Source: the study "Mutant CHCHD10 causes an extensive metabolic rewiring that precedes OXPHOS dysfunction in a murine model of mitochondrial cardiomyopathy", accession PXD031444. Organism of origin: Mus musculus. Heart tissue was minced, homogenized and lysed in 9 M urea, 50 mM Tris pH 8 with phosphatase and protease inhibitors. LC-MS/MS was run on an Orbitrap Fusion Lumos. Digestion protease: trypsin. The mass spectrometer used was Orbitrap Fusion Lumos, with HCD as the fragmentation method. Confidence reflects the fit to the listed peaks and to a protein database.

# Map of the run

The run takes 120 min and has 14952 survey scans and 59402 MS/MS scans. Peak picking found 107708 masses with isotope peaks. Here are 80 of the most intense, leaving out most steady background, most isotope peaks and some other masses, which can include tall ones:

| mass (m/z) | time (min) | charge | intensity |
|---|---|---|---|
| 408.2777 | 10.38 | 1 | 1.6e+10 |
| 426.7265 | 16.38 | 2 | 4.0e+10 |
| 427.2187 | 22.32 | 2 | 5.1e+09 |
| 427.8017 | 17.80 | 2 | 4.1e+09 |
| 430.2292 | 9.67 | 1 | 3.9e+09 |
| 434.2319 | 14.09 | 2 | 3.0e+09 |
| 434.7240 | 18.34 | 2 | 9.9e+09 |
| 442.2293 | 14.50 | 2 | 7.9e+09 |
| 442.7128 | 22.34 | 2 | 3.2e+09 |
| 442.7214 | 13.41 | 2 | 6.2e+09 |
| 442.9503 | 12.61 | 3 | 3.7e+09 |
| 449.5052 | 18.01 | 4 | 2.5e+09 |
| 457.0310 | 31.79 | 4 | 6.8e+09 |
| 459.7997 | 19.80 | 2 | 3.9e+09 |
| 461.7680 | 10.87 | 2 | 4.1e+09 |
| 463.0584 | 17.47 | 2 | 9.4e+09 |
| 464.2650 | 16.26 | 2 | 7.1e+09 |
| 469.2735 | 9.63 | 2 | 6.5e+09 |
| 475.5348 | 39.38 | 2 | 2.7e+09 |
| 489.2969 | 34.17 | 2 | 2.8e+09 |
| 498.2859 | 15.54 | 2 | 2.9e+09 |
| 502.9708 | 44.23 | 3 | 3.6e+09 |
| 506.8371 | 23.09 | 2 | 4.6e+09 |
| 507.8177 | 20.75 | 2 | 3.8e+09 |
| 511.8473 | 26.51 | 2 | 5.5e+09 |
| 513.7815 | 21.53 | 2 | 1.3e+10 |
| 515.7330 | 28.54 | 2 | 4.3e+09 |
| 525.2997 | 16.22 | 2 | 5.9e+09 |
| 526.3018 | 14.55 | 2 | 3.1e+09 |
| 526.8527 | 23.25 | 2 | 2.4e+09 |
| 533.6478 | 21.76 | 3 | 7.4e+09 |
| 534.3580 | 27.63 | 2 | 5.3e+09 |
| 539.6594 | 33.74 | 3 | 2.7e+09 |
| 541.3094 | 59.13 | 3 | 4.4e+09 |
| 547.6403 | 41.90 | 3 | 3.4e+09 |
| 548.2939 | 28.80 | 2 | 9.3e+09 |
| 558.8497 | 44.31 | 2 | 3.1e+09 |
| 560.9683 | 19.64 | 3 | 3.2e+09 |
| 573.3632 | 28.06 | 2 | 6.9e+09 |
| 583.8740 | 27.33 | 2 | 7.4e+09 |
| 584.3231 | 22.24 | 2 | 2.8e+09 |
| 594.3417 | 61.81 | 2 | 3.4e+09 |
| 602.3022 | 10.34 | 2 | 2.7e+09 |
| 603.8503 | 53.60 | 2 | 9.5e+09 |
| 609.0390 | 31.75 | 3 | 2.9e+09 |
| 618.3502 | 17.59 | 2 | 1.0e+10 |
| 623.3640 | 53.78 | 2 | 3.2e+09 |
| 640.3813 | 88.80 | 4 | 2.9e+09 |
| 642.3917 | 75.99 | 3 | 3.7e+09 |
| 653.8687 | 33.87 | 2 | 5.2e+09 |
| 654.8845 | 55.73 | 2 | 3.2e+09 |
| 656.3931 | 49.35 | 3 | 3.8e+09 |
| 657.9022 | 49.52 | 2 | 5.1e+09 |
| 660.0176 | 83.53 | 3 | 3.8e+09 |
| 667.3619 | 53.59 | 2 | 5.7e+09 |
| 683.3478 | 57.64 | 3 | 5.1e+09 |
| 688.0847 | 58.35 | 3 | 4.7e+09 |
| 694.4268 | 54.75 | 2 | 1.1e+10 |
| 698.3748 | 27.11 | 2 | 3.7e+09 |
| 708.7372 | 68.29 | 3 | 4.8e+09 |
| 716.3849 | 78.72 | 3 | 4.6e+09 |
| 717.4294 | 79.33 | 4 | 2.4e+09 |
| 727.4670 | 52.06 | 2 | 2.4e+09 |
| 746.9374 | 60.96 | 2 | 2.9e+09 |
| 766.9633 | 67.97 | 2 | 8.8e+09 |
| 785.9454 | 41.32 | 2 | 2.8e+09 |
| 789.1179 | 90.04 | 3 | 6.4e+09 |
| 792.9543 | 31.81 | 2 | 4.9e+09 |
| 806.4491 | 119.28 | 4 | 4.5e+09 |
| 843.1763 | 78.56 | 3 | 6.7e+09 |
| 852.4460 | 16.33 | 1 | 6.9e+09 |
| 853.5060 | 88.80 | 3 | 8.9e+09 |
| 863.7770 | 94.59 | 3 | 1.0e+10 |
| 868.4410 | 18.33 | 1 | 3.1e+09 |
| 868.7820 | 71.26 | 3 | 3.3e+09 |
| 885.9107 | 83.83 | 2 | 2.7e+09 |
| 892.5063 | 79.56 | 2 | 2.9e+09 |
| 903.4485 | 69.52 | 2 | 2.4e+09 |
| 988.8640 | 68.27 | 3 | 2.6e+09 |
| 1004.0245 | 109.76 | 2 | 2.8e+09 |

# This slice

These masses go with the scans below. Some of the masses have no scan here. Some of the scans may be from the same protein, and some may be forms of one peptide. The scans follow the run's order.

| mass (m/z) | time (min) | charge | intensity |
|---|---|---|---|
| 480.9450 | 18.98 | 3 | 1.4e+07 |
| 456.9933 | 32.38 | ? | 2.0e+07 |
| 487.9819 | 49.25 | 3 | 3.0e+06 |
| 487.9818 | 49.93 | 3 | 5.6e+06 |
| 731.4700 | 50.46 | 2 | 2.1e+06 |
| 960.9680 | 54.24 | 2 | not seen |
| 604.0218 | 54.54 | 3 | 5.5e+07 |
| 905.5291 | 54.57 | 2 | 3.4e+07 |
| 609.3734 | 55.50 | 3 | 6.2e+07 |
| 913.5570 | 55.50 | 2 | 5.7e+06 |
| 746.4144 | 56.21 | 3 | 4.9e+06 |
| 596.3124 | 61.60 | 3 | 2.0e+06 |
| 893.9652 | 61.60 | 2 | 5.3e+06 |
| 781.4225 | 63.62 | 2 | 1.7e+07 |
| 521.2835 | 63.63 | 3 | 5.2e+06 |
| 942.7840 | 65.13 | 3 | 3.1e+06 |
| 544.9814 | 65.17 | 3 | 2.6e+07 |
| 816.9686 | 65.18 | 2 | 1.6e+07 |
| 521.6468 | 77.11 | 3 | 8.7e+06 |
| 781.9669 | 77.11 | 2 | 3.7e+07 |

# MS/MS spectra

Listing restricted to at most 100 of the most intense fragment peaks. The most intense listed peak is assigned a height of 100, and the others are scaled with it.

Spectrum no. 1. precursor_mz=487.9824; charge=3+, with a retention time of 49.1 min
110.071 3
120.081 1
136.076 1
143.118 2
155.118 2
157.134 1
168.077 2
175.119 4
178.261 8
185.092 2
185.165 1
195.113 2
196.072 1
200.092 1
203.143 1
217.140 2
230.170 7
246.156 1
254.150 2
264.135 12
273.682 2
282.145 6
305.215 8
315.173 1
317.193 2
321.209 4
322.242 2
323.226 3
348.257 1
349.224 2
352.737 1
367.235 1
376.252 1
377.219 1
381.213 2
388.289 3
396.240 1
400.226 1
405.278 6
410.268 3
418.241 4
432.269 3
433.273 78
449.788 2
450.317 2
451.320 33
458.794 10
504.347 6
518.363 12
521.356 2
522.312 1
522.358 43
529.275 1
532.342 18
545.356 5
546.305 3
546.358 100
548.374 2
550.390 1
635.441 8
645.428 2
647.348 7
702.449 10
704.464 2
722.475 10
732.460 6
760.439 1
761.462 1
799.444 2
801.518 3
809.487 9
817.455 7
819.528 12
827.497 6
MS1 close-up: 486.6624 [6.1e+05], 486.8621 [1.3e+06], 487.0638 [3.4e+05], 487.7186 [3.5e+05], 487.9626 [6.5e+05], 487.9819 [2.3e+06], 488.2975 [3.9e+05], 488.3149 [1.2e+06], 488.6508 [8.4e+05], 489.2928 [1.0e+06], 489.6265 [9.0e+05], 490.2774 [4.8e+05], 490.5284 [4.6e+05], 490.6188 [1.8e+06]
Suggested sequence: [TMTpro]-QLPPSIAK[TMTpro] (firm)
Peak annotations: 546.358 (b2); 433.273 (b1); 522.358 (y2); 451.320 (y1); 819.528 (y5); 264.135 (internal PPS-H2O); 518.363 (a2); 458.794 (y6++); 722.475 (y4); 809.487 (b5-H2O); 635.441 (y3); 305.215 (tag ion); 282.145 (internal PPS); 504.347 (y2-H2O); 405.278 (a1); 827.497 (b5); 801.518 (y5-H2O); 410.268 (y5++); 185.092 (internal PS); 704.464 (y4-H2O); 195.113 (internal PP); 449.788 (y6-H2O++); 352.737 (y4-H2O++)

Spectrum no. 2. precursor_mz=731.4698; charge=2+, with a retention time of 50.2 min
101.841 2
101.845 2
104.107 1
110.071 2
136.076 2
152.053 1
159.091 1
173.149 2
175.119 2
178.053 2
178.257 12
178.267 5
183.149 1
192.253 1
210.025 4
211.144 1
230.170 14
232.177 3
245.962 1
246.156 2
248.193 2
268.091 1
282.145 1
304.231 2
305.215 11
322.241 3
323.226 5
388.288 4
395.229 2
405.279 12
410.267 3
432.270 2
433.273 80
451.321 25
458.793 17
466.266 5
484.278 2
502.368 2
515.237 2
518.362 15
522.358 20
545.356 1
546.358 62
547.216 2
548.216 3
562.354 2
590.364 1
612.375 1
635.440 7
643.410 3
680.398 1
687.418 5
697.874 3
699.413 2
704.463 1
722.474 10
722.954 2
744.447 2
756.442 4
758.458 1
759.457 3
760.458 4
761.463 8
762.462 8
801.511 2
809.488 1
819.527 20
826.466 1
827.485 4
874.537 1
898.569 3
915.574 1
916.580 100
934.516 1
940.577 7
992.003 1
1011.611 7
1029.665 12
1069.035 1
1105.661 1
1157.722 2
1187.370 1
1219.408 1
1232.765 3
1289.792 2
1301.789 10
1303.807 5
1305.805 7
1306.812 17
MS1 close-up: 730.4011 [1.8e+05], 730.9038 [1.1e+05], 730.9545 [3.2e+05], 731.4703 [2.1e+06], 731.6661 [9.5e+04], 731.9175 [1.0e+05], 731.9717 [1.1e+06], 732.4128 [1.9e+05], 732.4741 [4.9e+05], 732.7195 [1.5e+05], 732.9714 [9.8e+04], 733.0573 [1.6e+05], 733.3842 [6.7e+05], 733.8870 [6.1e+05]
The same neutral mass as scan 1, at another charge. Shared peaks include that scan's b2, y1, y2, y3, y4, y5, y5++ and y6++.
Suggested sequence: [TMTpro]-QLPPSIAK[TMTpro] (firm)
Peak annotations: 916.580 (y6); 433.273 (b1); 546.358 (b2); 451.321 (y1); 522.358 (y2); 819.527 (y5); 458.793 (y6++); 518.362 (a2); 1029.665 (y7); 405.279 (a1); 305.215 (tag ion); 722.474 (y4); 635.440 (y3); 940.577 (b6); 1011.611 (b7); 466.266 (internal PPSIA); 643.410 (b3); 898.569 (y6-H2O); 410.267 (y5++); 722.954 (prec-NH3++); 395.229 (internal LPPS); 801.511 (y5-H2O); 282.145 (internal PPS); 704.463 (y4-H2O); 809.488 (b5-H2O); 183.149 (internal LP-CO); 211.144 (internal LP)

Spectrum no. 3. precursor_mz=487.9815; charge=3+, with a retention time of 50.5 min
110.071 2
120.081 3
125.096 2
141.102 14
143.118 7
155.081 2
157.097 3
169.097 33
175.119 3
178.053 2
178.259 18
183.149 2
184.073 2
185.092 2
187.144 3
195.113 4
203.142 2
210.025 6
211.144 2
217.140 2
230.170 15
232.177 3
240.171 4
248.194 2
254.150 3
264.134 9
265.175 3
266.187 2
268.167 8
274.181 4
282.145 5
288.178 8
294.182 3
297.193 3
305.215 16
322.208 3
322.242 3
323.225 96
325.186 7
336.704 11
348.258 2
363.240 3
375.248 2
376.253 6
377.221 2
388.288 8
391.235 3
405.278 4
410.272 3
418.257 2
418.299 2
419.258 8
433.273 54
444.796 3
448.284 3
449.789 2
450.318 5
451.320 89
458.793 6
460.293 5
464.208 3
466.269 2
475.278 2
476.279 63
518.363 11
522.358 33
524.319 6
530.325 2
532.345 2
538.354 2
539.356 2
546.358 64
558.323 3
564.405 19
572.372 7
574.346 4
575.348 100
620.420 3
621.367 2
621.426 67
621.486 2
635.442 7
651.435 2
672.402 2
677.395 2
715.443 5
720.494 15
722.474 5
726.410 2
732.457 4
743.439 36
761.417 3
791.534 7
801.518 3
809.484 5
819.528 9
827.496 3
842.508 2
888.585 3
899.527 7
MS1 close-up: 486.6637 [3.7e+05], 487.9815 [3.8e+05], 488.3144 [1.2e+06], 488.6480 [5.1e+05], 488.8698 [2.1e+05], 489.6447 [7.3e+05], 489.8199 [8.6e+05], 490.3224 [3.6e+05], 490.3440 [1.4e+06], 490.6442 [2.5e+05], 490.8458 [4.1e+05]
Same neutral mass as scan 2, in a different charge state and at about the same time. The peaks in common include that scan's b2, y1, y2, y3, y4, y5, y5++ and y6++.
Suggested sequence: [TMTpro]-QLPPSIAK[TMTpro] (firm)
Peak annotations: 451.320 (y1); 546.358 (b2); 433.273 (b1); 522.358 (y2); 305.215 (tag ion); 518.363 (a2); 819.528 (y5); 264.134 (internal PPS-H2O); 635.442 (y3); 458.793 (y6++); 809.484 (b5-H2O); 722.474 (y4); 282.145 (internal PPS); 405.278 (a1); 827.496 (b5); 801.518 (y5-H2O); 410.272 (y5++); 466.269 (internal PPSIA); 449.789 (y6-H2O++)

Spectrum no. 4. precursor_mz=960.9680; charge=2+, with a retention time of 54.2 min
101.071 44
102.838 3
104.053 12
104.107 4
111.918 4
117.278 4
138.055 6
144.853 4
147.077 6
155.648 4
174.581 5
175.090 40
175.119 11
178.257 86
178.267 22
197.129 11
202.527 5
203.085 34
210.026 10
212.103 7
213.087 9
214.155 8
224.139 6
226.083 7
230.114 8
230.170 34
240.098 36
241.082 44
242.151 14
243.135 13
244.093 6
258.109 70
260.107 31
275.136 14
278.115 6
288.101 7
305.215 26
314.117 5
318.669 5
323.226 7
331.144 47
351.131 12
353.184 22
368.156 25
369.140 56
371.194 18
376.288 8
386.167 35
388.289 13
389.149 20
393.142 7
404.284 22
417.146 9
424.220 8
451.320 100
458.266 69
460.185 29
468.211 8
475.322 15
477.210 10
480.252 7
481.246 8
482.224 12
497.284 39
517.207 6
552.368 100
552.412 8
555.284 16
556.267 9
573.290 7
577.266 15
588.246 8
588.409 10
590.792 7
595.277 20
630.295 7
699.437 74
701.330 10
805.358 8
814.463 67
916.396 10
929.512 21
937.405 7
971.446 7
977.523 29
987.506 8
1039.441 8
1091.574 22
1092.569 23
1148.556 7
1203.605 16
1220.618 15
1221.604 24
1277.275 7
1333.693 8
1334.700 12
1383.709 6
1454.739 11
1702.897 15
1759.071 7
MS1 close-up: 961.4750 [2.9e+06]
Suggested sequence: AMQEQLENYDFTK[TMTpro] (firm)
Peak annotations: 451.320 (y1); 552.368 (y2); 699.437 (y3); 814.463 (y4); 331.144 (b3); 101.071 (imm. Q); 175.090 (a2); 386.167 (internal QEQ); 203.085 (b2); 460.185 (b4); 977.523 (y5); 305.215 (tag ion); 368.156 (internal QEQ-H2O); 1092.569 (y6 M+1); 353.184 (internal EQL-H2O); 1091.574 (y6); 389.149 (internal MQE); 371.194 (internal EQL); 1220.618 (y7); 104.053 (imm. M); 1334.700 (y8 M+1); 701.330 (b6); 588.246 (b5); 1333.693 (y8); 393.142 (internal NYD); 517.207 (internal MQEQ); 314.117 (b3-NH3)

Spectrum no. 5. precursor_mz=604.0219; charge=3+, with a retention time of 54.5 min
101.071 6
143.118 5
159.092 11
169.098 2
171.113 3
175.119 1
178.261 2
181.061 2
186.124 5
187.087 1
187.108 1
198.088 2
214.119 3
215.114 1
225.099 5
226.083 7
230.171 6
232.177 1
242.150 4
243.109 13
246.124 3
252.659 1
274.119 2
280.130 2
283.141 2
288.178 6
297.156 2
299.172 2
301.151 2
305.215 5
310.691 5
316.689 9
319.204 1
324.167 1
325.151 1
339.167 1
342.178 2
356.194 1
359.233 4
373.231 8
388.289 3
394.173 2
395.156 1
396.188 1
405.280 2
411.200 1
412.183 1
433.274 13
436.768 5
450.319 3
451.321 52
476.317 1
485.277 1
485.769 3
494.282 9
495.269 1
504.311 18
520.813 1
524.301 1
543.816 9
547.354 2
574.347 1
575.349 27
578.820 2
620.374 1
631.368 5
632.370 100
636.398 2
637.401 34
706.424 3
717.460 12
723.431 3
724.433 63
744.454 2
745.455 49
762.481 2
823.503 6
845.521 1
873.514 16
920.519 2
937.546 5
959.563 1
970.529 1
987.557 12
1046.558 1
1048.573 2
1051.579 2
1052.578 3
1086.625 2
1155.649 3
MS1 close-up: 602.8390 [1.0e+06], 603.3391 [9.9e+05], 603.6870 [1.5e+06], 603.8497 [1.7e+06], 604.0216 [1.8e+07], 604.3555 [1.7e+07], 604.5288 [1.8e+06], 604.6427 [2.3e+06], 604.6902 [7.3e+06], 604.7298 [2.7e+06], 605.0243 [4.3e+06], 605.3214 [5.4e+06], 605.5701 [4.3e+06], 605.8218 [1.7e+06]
Suggested sequence: [TMTpro]-QAAGIQNVSWK[TMTpro] (firm)
Peak annotations: 632.370 (b4); 724.433 (y3); 451.321 (y1); 745.455 (b5); 637.401 (y2); 575.349 (b3); 504.311 (b2); 873.514 (b6); 433.274 (b1); 243.109 (internal QN); 987.557 (b7); 717.460 (a5); 159.092 (imm. W); 823.503 (y4); 101.071 (imm. Q); 186.124 (internal NV-CO); 310.691 (y2-NH3++); 143.118 (internal GI-CO); 937.546 (y5); 305.215 (tag ion); 242.150 (internal IQ); 214.119 (internal NV); 171.113 (internal GI); 246.124 (internal SW-CO); 1155.649 (b9-H2O); 706.424 (y3-H2O); 547.354 (a3); 342.178 (internal QNV); 1048.573 (y6-NH3); 405.280 (a1); 169.098 (internal VS-H2O); 274.119 (internal SW); 920.519 (y5-NH3); 299.172 (internal GIQ); 1086.625 (b8); 301.151 (internal NVS); 283.141 (internal NVS-H2O); 356.194 (internal IQN); 845.521 (a6); 476.317 (a2); 524.301 (y6-H2O++); 319.204 (y2++); 970.529 (b7-NH3); 959.563 (a7); 620.374 (y2-NH3); 215.114 (internal QN-CO); 187.108 (internal VS)

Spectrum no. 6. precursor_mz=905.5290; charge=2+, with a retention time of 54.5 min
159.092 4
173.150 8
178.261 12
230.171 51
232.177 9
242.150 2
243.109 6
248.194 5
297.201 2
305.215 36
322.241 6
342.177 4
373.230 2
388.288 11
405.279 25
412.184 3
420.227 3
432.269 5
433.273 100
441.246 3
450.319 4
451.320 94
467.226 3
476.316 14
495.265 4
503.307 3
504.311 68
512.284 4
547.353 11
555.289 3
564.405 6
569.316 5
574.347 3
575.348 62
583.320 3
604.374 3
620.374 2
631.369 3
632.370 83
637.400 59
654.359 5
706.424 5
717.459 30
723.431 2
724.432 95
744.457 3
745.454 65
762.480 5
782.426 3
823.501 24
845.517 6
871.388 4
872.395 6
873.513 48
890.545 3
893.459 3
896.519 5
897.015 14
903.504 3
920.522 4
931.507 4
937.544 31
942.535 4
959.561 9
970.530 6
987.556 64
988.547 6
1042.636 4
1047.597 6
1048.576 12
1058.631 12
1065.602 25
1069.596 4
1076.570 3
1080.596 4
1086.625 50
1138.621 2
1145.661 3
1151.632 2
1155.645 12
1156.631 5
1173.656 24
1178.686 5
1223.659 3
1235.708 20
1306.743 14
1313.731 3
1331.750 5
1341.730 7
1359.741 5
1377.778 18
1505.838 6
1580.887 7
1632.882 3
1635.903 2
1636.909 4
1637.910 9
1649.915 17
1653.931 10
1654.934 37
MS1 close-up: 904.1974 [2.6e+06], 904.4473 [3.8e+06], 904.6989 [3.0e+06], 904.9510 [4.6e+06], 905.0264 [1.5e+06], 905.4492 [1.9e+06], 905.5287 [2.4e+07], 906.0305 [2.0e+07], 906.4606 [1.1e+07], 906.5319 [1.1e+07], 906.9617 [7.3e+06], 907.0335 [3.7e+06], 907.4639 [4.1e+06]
Same neutral mass as scan 5, at another charge and at about the same time. The peaks in common include that scan's b6, b7, b8, y1, y2, y3, y4 and y5.
Suggested sequence: [TMTpro]-QAAGIQNVSWK[TMTpro] (firm)
Peak annotations: 433.273 (b1); 724.432 (y3); 451.320 (y1); 632.370 (b4); 504.311 (b2); 745.454 (b5); 987.556 (b7); 575.348 (b3); 637.400 (y2); 1086.625 (b8); 873.513 (b6); 305.215 (tag ion); 937.544 (y5); 717.459 (a5); 1065.602 (y6); 405.279 (a1); 1173.656 (b9); 823.501 (y4); 1235.708 (y8); 1377.778 (y10); 897.015 (prec-NH3++); 1306.743 (y9); 476.316 (a2); 1048.576 (y6-NH3); 1058.631 (a8); 1155.645 (b9-H2O); 547.353 (a3); 959.561 (a7); 1341.730 (b10-H2O); 970.530 (b7-NH3); 243.109 (internal QN); 845.517 (a6); 1047.597 (y6-H2O); 896.519 (prec-H2O++); 1331.750 (a10); 1178.686 (y7); 1156.631 (b9-NH3); 1359.741 (b10); 706.424 (y3-H2O); 342.177 (internal QNV); 159.092 (imm. W); 920.522 (y5-NH3); 1069.596 (b8-NH3); 604.374 (a4); 1145.661 (a9); 242.150 (internal IQ); 620.374 (y2-NH3)

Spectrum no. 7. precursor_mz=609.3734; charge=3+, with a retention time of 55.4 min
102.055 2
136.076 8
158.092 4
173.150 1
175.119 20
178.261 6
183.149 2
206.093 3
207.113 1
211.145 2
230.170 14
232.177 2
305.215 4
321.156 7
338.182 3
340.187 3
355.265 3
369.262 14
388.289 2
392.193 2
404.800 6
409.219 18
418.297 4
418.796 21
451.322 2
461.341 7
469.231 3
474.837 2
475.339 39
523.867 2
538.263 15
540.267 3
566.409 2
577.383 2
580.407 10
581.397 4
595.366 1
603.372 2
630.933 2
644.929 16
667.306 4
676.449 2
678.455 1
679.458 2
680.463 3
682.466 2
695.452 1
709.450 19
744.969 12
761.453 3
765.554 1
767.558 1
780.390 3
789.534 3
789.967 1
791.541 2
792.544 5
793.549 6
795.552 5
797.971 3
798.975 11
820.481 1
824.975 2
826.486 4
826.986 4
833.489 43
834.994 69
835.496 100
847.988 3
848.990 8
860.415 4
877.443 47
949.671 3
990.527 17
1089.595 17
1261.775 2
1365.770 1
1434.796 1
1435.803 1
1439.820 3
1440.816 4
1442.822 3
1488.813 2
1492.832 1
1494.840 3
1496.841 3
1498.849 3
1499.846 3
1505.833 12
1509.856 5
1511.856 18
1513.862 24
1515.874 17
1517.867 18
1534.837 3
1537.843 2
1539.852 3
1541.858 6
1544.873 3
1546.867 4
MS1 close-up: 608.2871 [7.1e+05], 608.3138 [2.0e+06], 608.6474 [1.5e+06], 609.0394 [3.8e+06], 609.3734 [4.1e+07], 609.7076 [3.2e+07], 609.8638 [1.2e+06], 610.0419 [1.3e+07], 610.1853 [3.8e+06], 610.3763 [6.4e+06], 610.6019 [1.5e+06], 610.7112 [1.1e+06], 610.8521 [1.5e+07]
Suggested sequence: [TMTpro]-K[TMTpro]VLPLEEAYR (firm)
Peak annotations: 877.443 (y7); 475.339 (b3++); 418.796 (b2++); 175.119 (y1); 709.450 (b7++); 409.219 (y3); 1089.595 (y9); 990.527 (y8); 644.929 (b6++); 538.263 (y4); 369.262 (b1++); 744.969 (b8++); 580.407 (b5++); 136.076 (imm. Y); 321.156 (y2-NH3); 305.215 (tag ion); 158.092 (y1-NH3); 667.306 (y5); 860.415 (y7-NH3); 469.231 (internal PLEE); 340.187 (internal PLE); 949.671 (b3); 540.267 (internal PLEEA); 338.182 (y2); 780.390 (y6); 392.193 (y3-NH3); 523.867 (b4++); 603.372 (prec-H2O+++); 102.055 (imm. E)

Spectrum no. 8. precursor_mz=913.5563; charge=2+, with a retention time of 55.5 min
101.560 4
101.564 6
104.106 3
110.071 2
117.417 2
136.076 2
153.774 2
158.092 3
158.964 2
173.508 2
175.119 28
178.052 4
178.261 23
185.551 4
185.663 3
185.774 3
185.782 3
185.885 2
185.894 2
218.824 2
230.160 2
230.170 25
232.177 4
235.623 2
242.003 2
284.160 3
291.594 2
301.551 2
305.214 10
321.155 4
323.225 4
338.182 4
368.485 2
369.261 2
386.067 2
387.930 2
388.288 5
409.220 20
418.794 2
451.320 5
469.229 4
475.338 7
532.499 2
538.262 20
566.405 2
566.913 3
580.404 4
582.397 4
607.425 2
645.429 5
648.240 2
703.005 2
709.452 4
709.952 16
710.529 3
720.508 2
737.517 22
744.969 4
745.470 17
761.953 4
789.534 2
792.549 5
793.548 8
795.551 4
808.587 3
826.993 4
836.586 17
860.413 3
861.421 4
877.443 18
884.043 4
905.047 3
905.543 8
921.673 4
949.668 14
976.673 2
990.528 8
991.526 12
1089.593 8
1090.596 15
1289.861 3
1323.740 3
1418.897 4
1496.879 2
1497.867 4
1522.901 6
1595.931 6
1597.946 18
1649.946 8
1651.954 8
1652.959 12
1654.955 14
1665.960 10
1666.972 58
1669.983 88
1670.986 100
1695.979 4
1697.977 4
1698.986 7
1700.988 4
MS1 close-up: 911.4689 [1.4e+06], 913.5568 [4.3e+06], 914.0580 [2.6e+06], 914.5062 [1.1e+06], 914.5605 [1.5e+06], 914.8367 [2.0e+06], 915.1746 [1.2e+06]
Same neutral mass as scan 7, in a different charge state and at about the same time. Recurring here: scan 7's b8++, y1, y2, y3, y4, y7, y8 and y9.
Suggested sequence: [TMTpro]-K[TMTpro]VLPLEEAYR (firm)
Peak annotations: 175.119 (y1); 737.517 (b1); 409.220 (y3); 538.262 (y4); 877.443 (y7); 836.586 (b2); 949.668 (b3); 305.214 (tag ion); 1089.593 (y9); 990.528 (y8); 921.673 (a3); 338.182 (y2); 321.155 (y2-NH3); 580.404 (b5++); 709.452 (b7++); 469.229 (internal PLEE); 744.969 (b8++); 860.413 (y7-NH3); 808.587 (a2); 158.092 (y1-NH3); 905.047 (prec-NH3++); 136.076 (imm. Y)

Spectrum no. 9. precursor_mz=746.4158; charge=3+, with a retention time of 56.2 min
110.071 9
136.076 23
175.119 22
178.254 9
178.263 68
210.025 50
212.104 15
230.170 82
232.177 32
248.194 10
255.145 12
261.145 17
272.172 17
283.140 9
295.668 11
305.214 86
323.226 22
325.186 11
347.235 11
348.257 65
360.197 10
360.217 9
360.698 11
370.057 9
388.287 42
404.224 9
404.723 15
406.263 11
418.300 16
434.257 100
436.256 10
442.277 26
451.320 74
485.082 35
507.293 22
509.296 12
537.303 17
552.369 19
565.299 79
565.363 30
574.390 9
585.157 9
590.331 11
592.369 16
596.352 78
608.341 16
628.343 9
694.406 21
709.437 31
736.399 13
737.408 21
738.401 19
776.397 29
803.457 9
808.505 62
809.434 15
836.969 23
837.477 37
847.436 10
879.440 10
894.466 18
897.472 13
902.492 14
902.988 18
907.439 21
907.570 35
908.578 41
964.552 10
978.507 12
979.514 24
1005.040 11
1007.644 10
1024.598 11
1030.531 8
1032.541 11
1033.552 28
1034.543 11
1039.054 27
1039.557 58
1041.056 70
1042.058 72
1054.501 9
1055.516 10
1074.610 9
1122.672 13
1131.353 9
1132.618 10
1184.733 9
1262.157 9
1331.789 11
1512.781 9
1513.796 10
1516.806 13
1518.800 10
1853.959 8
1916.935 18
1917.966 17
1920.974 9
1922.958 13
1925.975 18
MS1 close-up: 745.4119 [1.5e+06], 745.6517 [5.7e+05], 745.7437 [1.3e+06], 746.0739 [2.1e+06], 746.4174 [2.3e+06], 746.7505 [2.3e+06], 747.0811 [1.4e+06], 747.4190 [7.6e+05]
Suggested sequence: [TMTpro]-EMPNMFGK[TMTpro]ENK[TMTpro] (firm)
Peak annotations: 434.257 (b1); 305.214 (tag ion); 565.299 (b2); 451.320 (y1); 837.477 (y9++ M+1); 565.363 (y2); 776.397 (b4); 836.969 (y9++); 694.406 (y3); 907.439 (b5); 902.988 (y10++ M+1); 537.303 (a2); 592.369 (y5++); 902.492 (y10++); 406.263 (a1); 879.440 (a5); 1054.501 (b6)

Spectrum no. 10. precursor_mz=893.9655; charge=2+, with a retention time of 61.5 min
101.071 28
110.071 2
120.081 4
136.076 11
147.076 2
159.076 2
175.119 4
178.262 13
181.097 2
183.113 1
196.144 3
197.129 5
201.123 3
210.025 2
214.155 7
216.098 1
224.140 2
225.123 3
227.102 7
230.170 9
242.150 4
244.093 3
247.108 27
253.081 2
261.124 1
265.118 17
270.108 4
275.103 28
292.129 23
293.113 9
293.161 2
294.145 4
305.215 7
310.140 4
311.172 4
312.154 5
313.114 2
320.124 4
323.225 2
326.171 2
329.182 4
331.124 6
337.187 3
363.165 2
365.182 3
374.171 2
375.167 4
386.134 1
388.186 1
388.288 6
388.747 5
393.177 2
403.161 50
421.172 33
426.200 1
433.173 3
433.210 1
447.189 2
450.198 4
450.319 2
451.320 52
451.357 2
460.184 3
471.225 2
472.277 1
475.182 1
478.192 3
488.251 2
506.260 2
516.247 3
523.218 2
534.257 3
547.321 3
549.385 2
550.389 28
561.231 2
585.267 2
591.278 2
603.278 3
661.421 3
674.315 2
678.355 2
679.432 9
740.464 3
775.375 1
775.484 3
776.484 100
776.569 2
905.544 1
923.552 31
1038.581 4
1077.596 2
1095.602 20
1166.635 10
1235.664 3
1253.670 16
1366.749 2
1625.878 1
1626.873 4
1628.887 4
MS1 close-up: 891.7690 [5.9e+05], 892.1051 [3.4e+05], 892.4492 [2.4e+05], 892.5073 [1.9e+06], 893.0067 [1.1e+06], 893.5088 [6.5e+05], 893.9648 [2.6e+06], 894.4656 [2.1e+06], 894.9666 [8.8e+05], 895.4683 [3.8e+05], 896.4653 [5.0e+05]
Suggested sequence: EYQISAGDFPEVK[TMTpro] (firm)
Peak annotations: 776.484 (y4); 451.320 (y1); 403.161 (b3-H2O); 421.172 (b3); 923.552 (y5); 550.389 (y2); 275.103 (b2-H2O); 101.071 (imm. Q); 292.129 (internal YQ); 1095.602 (y7); 265.118 (a2); 1253.670 (y9); 136.076 (imm. Y); 1166.635 (y8); 293.113 (b2); 679.432 (y3); 227.102 (internal PE); 305.215 (tag ion); 214.155 (internal QI-CO); 331.124 (internal SAGD); 311.172 (internal QIS-H2O); 1038.581 (y6); 120.081 (imm. F); 242.150 (internal QI); 329.182 (internal QIS); 320.124 (internal GDF); 201.123 (internal IS); 603.278 (b5-H2O); 516.247 (b4-H2O); 1235.664 (y9-H2O); 661.421 (y3-H2O); 244.093 (internal AGD); 534.257 (b4); 159.076 (internal SA); 1366.749 (y10); 326.171 (internal PEV); 393.177 (a3); 374.171 (internal FPE); 1077.596 (y7-H2O); 506.260 (a4); 674.315 (b6-H2O); 216.098 (internal SAG); 183.113 (internal IS-H2O); 905.544 (y5-H2O)

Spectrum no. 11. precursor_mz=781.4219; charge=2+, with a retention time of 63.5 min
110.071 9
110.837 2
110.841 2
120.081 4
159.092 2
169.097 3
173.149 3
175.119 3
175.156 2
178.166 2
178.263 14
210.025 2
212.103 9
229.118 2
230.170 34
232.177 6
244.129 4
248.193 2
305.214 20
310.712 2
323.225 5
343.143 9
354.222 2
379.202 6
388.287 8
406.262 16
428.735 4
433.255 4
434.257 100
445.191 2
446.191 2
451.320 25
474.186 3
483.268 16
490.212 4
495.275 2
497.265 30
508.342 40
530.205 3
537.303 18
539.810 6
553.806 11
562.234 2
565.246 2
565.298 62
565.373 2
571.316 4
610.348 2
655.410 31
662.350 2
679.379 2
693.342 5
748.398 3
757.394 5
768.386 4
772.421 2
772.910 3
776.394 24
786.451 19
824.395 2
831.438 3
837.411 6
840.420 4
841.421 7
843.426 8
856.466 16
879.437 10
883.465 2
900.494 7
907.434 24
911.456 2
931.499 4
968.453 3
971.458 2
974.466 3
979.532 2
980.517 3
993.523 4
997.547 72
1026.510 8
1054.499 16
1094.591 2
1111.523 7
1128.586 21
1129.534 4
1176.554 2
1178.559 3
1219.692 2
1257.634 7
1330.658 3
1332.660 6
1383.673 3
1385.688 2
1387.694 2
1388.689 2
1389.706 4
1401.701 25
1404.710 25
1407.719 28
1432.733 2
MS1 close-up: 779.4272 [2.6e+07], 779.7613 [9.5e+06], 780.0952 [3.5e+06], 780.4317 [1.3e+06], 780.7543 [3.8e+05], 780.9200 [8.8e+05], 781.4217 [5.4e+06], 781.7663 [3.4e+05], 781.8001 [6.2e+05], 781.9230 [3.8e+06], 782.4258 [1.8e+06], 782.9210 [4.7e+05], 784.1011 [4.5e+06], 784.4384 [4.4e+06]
Compared with scan 9, the neutral mass is about 675.40 Da lighter. Recurring here: that scan's b1, b2, b4, b5, b6 and y1.
Suggested sequence: [TMTpro]-EMPNMFGK[TMTpro] (firm)
Peak annotations: 434.257 (b1); 997.547 (y6); 565.298 (b2); 508.342 (y2); 655.410 (y3); 451.320 (y1); 776.394 (b4); 907.434 (b5); 1128.586 (y7); 305.214 (tag ion); 786.451 (y4); 537.303 (a2); 1054.499 (b6); 406.262 (a1); 879.437 (a5); 343.143 (internal MPN); 212.103 (internal PN); 1026.510 (a6); 900.494 (y5); 1111.523 (b7); 490.212 (internal PNMF); 120.081 (imm. F); 980.517 (y6-NH3); 474.186 (internal MPNM); 748.398 (a4); 772.910 (prec-NH3++); 883.465 (y5-NH3); 662.350 (b3); 772.421 (prec-H2O++)

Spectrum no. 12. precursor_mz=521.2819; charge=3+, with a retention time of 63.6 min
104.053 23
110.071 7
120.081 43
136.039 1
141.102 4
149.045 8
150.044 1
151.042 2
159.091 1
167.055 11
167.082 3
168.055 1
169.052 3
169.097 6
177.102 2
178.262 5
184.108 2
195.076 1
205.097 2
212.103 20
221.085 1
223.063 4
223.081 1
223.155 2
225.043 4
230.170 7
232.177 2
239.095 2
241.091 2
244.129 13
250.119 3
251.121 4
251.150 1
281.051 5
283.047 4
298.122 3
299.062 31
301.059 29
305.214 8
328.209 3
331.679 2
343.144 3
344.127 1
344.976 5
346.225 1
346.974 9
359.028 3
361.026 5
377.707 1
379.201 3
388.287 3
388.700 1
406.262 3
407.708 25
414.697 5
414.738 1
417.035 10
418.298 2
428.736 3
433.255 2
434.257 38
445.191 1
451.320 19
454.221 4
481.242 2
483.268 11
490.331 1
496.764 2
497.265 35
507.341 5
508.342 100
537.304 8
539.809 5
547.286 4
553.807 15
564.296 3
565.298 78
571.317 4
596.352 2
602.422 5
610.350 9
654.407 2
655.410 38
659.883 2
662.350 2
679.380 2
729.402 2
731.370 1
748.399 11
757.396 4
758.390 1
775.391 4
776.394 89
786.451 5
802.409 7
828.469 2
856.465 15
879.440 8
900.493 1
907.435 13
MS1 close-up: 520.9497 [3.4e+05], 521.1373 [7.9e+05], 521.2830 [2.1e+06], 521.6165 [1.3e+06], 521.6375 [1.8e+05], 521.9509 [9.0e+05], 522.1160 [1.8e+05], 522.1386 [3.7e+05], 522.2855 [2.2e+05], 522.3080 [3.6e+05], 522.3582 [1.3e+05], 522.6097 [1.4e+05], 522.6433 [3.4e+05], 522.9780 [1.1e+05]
Same neutral mass as scan 11, in a different charge state and at about the same time. Recurring here: that scan's b3, b4, b5, y1, y2, y3, y4 and y5.
Suggested sequence: [TMTpro]-EMPNMFGK[TMTpro] (firm)
Peak annotations: 508.342 (y2); 776.394 (b4); 565.298 (b2); 120.081 (imm. F); 655.410 (y3); 434.257 (b1); 104.053 (imm. M); 212.103 (internal PN); 451.320 (y1); 907.435 (b5); 748.399 (a4); 879.440 (a5); 305.214 (tag ion); 537.304 (a2); 786.451 (y4); 547.286 (b2-H2O); 406.262 (a1); 343.144 (internal MPN); 328.209 (y3++); 662.350 (b3); 184.108 (internal PN-CO); 205.097 (internal FG); 177.102 (internal FG-CO); 900.493 (y5); 490.331 (y2-H2O); 758.390 (b4-H2O)

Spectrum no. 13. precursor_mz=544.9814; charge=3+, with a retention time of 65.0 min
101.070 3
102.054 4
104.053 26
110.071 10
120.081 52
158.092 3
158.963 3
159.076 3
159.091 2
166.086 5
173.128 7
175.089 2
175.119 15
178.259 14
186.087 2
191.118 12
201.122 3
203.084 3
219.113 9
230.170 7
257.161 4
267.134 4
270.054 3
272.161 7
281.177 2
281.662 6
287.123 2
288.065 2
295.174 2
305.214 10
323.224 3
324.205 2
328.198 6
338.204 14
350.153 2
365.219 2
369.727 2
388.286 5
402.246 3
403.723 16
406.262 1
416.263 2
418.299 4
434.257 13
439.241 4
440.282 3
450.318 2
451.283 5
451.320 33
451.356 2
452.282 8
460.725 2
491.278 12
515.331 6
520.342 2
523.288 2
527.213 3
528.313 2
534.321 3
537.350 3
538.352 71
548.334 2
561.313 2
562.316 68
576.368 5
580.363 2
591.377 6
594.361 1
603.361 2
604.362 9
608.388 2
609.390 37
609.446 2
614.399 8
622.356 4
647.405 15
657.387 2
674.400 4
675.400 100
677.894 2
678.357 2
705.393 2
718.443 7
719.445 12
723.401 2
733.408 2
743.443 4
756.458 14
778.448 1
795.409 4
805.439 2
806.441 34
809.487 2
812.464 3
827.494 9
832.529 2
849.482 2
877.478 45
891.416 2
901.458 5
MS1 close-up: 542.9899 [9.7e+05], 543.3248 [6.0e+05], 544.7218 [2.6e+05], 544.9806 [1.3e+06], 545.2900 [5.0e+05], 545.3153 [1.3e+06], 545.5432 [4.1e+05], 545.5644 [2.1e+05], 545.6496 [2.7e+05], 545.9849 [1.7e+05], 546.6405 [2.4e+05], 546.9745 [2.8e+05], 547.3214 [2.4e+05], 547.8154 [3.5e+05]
Suggested sequence: [TMTpro]-EQIMAFASK[TMTpro] (firm)
Peak annotations: 675.400 (b3); 538.352 (y2); 562.316 (b2); 120.081 (imm. F); 877.478 (b5); 609.390 (y3); 806.441 (b4); 451.320 (y1); 104.053 (imm. M); 647.405 (a3); 756.458 (y4); 434.257 (b1); 191.118 (internal AF-CO); 305.214 (tag ion); 219.113 (internal AF); 827.494 (y5); 591.377 (y3-H2O); 102.054 (imm. E); 203.084 (internal MA); 534.321 (a2); 101.070 (imm. Q); 159.076 (internal AS); 520.342 (y2-H2O); 369.727 (y4-H2O++); 849.482 (a5); 350.153 (internal MAF); 657.387 (b3-H2O); 809.487 (y5-H2O); 175.089 (internal MA-CO); 406.262 (a1); 778.448 (a4)

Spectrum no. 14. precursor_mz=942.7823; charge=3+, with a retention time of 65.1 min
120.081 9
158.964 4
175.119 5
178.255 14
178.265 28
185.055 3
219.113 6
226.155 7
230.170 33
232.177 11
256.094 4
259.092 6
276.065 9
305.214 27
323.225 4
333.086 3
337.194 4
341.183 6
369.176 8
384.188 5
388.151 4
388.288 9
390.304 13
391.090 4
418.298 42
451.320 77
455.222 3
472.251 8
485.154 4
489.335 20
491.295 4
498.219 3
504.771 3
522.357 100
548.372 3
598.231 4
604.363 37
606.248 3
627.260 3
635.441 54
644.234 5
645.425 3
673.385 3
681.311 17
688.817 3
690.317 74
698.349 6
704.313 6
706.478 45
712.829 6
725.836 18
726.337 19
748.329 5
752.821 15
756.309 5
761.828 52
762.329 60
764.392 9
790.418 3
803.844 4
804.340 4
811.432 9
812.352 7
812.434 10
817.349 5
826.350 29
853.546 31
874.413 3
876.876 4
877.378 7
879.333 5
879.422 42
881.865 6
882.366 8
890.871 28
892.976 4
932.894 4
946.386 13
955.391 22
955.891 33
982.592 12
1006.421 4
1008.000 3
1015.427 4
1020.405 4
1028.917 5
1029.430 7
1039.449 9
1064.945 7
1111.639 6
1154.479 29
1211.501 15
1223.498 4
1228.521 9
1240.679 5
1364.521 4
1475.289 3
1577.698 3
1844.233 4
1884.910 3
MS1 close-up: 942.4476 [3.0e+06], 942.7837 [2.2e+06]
Suggested sequence: [TMTpro]-LADC[Carbamidomethyl]DC[Carbamidomethyl]DGM[Oxidation]LDEEEFALAK[TMTpro] (good)
Peak annotations: 522.357 (y2); 451.320 (y1); 635.441 (y3); 706.478 (y4); 418.298 (b1); 879.422 (b5); 604.363 (b3); 853.546 (y5); 1154.479 (b7); 305.214 (tag ion); 489.335 (b2); 1211.501 (b8); 390.304 (a1); 982.592 (y6); 1039.449 (b6); 764.392 (b4); 276.065 (internal DC[Carbamidomethyl]); 120.081 (imm. F); 1111.639 (y7); 259.092 (internal EE); 219.113 (internal FA); 1240.679 (y8); 391.090 (internal DC[Carbamidomethyl]D); 333.086 (internal C[Carbamidomethyl]DG)

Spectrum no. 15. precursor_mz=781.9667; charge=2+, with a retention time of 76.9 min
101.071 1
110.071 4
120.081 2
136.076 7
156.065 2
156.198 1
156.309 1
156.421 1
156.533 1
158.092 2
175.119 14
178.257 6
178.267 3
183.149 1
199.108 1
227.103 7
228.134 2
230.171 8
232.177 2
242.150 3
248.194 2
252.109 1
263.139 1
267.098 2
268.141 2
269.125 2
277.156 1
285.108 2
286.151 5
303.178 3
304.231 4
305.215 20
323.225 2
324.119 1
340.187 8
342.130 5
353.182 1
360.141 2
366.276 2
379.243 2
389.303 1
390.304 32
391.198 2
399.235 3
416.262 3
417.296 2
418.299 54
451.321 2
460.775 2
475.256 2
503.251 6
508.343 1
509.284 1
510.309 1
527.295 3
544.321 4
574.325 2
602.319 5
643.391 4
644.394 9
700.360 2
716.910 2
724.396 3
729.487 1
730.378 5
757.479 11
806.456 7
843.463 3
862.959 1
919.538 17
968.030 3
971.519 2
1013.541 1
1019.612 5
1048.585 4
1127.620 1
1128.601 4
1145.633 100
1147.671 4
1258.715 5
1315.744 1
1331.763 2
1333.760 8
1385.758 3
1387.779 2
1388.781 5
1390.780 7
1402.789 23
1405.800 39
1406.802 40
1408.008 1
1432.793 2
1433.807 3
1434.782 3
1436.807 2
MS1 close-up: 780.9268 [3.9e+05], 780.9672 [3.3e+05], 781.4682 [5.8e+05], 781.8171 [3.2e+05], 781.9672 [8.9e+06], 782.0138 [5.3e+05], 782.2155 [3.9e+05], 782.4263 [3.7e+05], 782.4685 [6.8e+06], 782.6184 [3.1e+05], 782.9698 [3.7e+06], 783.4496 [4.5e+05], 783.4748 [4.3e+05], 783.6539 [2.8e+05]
Suggested sequence: [TMTpro]-LPEIYVQLQR (firm)
Peak annotations: 1145.633 (y9); 418.299 (b1); 390.304 (a1); 305.215 (tag ion); 919.538 (y7); 175.119 (y1); 757.479 (b4); 644.394 (b3); 340.187 (internal PEI); 806.456 (y6); 136.076 (imm. Y); 227.103 (internal PE); 503.251 (internal PEIY); 1019.612 (b6); 730.378 (internal PEIYVQ); 602.319 (internal PEIYV); 286.151 (y2-NH3); 1128.601 (y9-NH3); 643.391 (y5); 544.321 (y4); 1048.585 (y8); 1147.671 (b7); 399.235 (y3-NH3); 416.262 (y3); 303.178 (y2); 527.295 (y4-NH3); 242.150 (internal QL); 391.198 (internal YVQ); 158.092 (y1-NH3); 228.134 (internal VQ); 199.108 (internal PE-CO); 729.487 (a4); 101.071 (imm. Q); 263.139 (internal YV); 1127.620 (y9-H2O); 277.156 (internal IY)

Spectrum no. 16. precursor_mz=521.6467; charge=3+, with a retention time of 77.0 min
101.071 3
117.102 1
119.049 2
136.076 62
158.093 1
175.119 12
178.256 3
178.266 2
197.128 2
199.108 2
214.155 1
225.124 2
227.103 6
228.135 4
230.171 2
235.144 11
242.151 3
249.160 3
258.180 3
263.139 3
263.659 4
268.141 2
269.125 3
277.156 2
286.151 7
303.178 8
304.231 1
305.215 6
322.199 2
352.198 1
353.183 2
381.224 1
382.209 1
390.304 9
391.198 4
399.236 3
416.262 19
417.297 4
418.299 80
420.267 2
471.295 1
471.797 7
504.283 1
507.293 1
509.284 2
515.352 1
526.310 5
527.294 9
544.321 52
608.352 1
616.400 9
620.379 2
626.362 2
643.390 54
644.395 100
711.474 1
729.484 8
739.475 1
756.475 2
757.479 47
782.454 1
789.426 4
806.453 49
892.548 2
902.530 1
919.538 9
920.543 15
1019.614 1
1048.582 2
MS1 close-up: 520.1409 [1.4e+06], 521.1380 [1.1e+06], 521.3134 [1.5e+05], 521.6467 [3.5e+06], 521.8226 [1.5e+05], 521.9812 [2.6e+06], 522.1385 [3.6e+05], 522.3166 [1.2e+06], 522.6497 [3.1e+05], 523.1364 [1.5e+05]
The same neutral mass as scan 15, at another charge and at about the same time. Recurring here: scan 15's y1, y2, y3, y4, y5, y6, y7 and y8.
Suggested sequence: [TMTpro]-LPEIYVQLQR (firm)
Peak annotations: 644.395 (b3); 418.299 (b1); 136.076 (imm. Y); 643.390 (y5); 544.321 (y4); 806.453 (y6); 757.479 (b4); 416.262 (y3); 920.543 (b5); 175.119 (y1); 235.144 (internal YV-CO); 919.538 (y7); 527.294 (y4-NH3); 390.304 (a1); 616.400 (a3); 303.178 (y2); 729.484 (a4); 286.151 (y2-NH3); 227.103 (internal PE); 305.215 (tag ion); 526.310 (y4-H2O); 789.426 (y6-NH3); 228.135 (internal VQ); 391.198 (internal YVQ); 399.236 (y3-NH3); 249.160 (internal IY-CO); 242.151 (internal QL); 263.139 (internal YV); 101.071 (imm. Q); 199.108 (internal PE-CO); 626.362 (y5-NH3); 892.548 (a5); 322.199 (y5++); 1048.582 (y8); 277.156 (internal IY); 515.352 (b2); 739.475 (b4-H2O); 158.093 (y1-NH3); 902.530 (b5-H2O); 504.283 (internal IYVQ); 214.155 (internal QL-CO); 1019.614 (b6)

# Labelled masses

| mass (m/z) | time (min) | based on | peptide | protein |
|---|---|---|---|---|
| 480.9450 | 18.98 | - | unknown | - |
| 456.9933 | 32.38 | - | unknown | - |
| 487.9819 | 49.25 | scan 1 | [TMTpro]-QLPPSIAK[TMTpro] | Coq6 |
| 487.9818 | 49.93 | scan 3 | [TMTpro]-QLPPSIAK[TMTpro] | Coq6 |
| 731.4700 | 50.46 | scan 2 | [TMTpro]-QLPPSIAK[TMTpro] | Coq6 |
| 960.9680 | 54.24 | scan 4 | AMQEQLENYDFTK[TMTpro] | Ehd4 |
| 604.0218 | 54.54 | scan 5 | [TMTpro]-QAAGIQNVSWK[TMTpro] | Coq6 |
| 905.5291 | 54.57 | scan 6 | [TMTpro]-QAAGIQNVSWK[TMTpro] | Coq6 |
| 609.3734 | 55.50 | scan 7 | [TMTpro]-K[TMTpro]VLPLEEAYR | Ehd4 |
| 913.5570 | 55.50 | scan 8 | [TMTpro]-K[TMTpro]VLPLEEAYR | Ehd4 |
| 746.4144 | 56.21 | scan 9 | [TMTpro]-EMPNMFGK[TMTpro]ENK[TMTpro] | Ehd4 |
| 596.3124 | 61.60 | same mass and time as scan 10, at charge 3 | EYQISAGDFPEVK[TMTpro] | Ehd4 |
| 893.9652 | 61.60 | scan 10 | EYQISAGDFPEVK[TMTpro] | Ehd4 |
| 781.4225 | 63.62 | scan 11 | [TMTpro]-EMPNMFGK[TMTpro] | Ehd4 |
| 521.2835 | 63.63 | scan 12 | [TMTpro]-EMPNMFGK[TMTpro] | Ehd4 |
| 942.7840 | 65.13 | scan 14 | [TMTpro]-LADC[Carbamidomethyl]DC[Carbamidomethyl]DGM[Oxidation]LDEEEFALAK[TMTpro] | Ehd4 |
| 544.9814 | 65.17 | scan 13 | [TMTpro]-EQIMAFASK[TMTpro] | Coq6 |
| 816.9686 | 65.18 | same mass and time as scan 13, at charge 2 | [TMTpro]-EQIMAFASK[TMTpro] | Coq6 |
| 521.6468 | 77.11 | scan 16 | [TMTpro]-LPEIYVQLQR | Ehd4 |
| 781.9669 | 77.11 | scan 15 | [TMTpro]-LPEIYVQLQR | Ehd4 |

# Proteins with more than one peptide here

- Scans 1, 2, 3, 5, 6 and 13: 3 peptides of Ubiquinone biosynthesis monooxygenase COQ6, mitochondrial (Coq6, Q8R1S0). These scans cover residues 224-234, 338-345 and 468-476 of its 476 residues.
- Scans 4, 7, 8, 9, 10, 11, 12, 14, 15 and 16: 7 peptides of EH domain-containing protein 4 (Ehd4, Q9EQP2). These scans cover residues 35-44, 320-330, 338-373 and 490-508 of its 541 residues.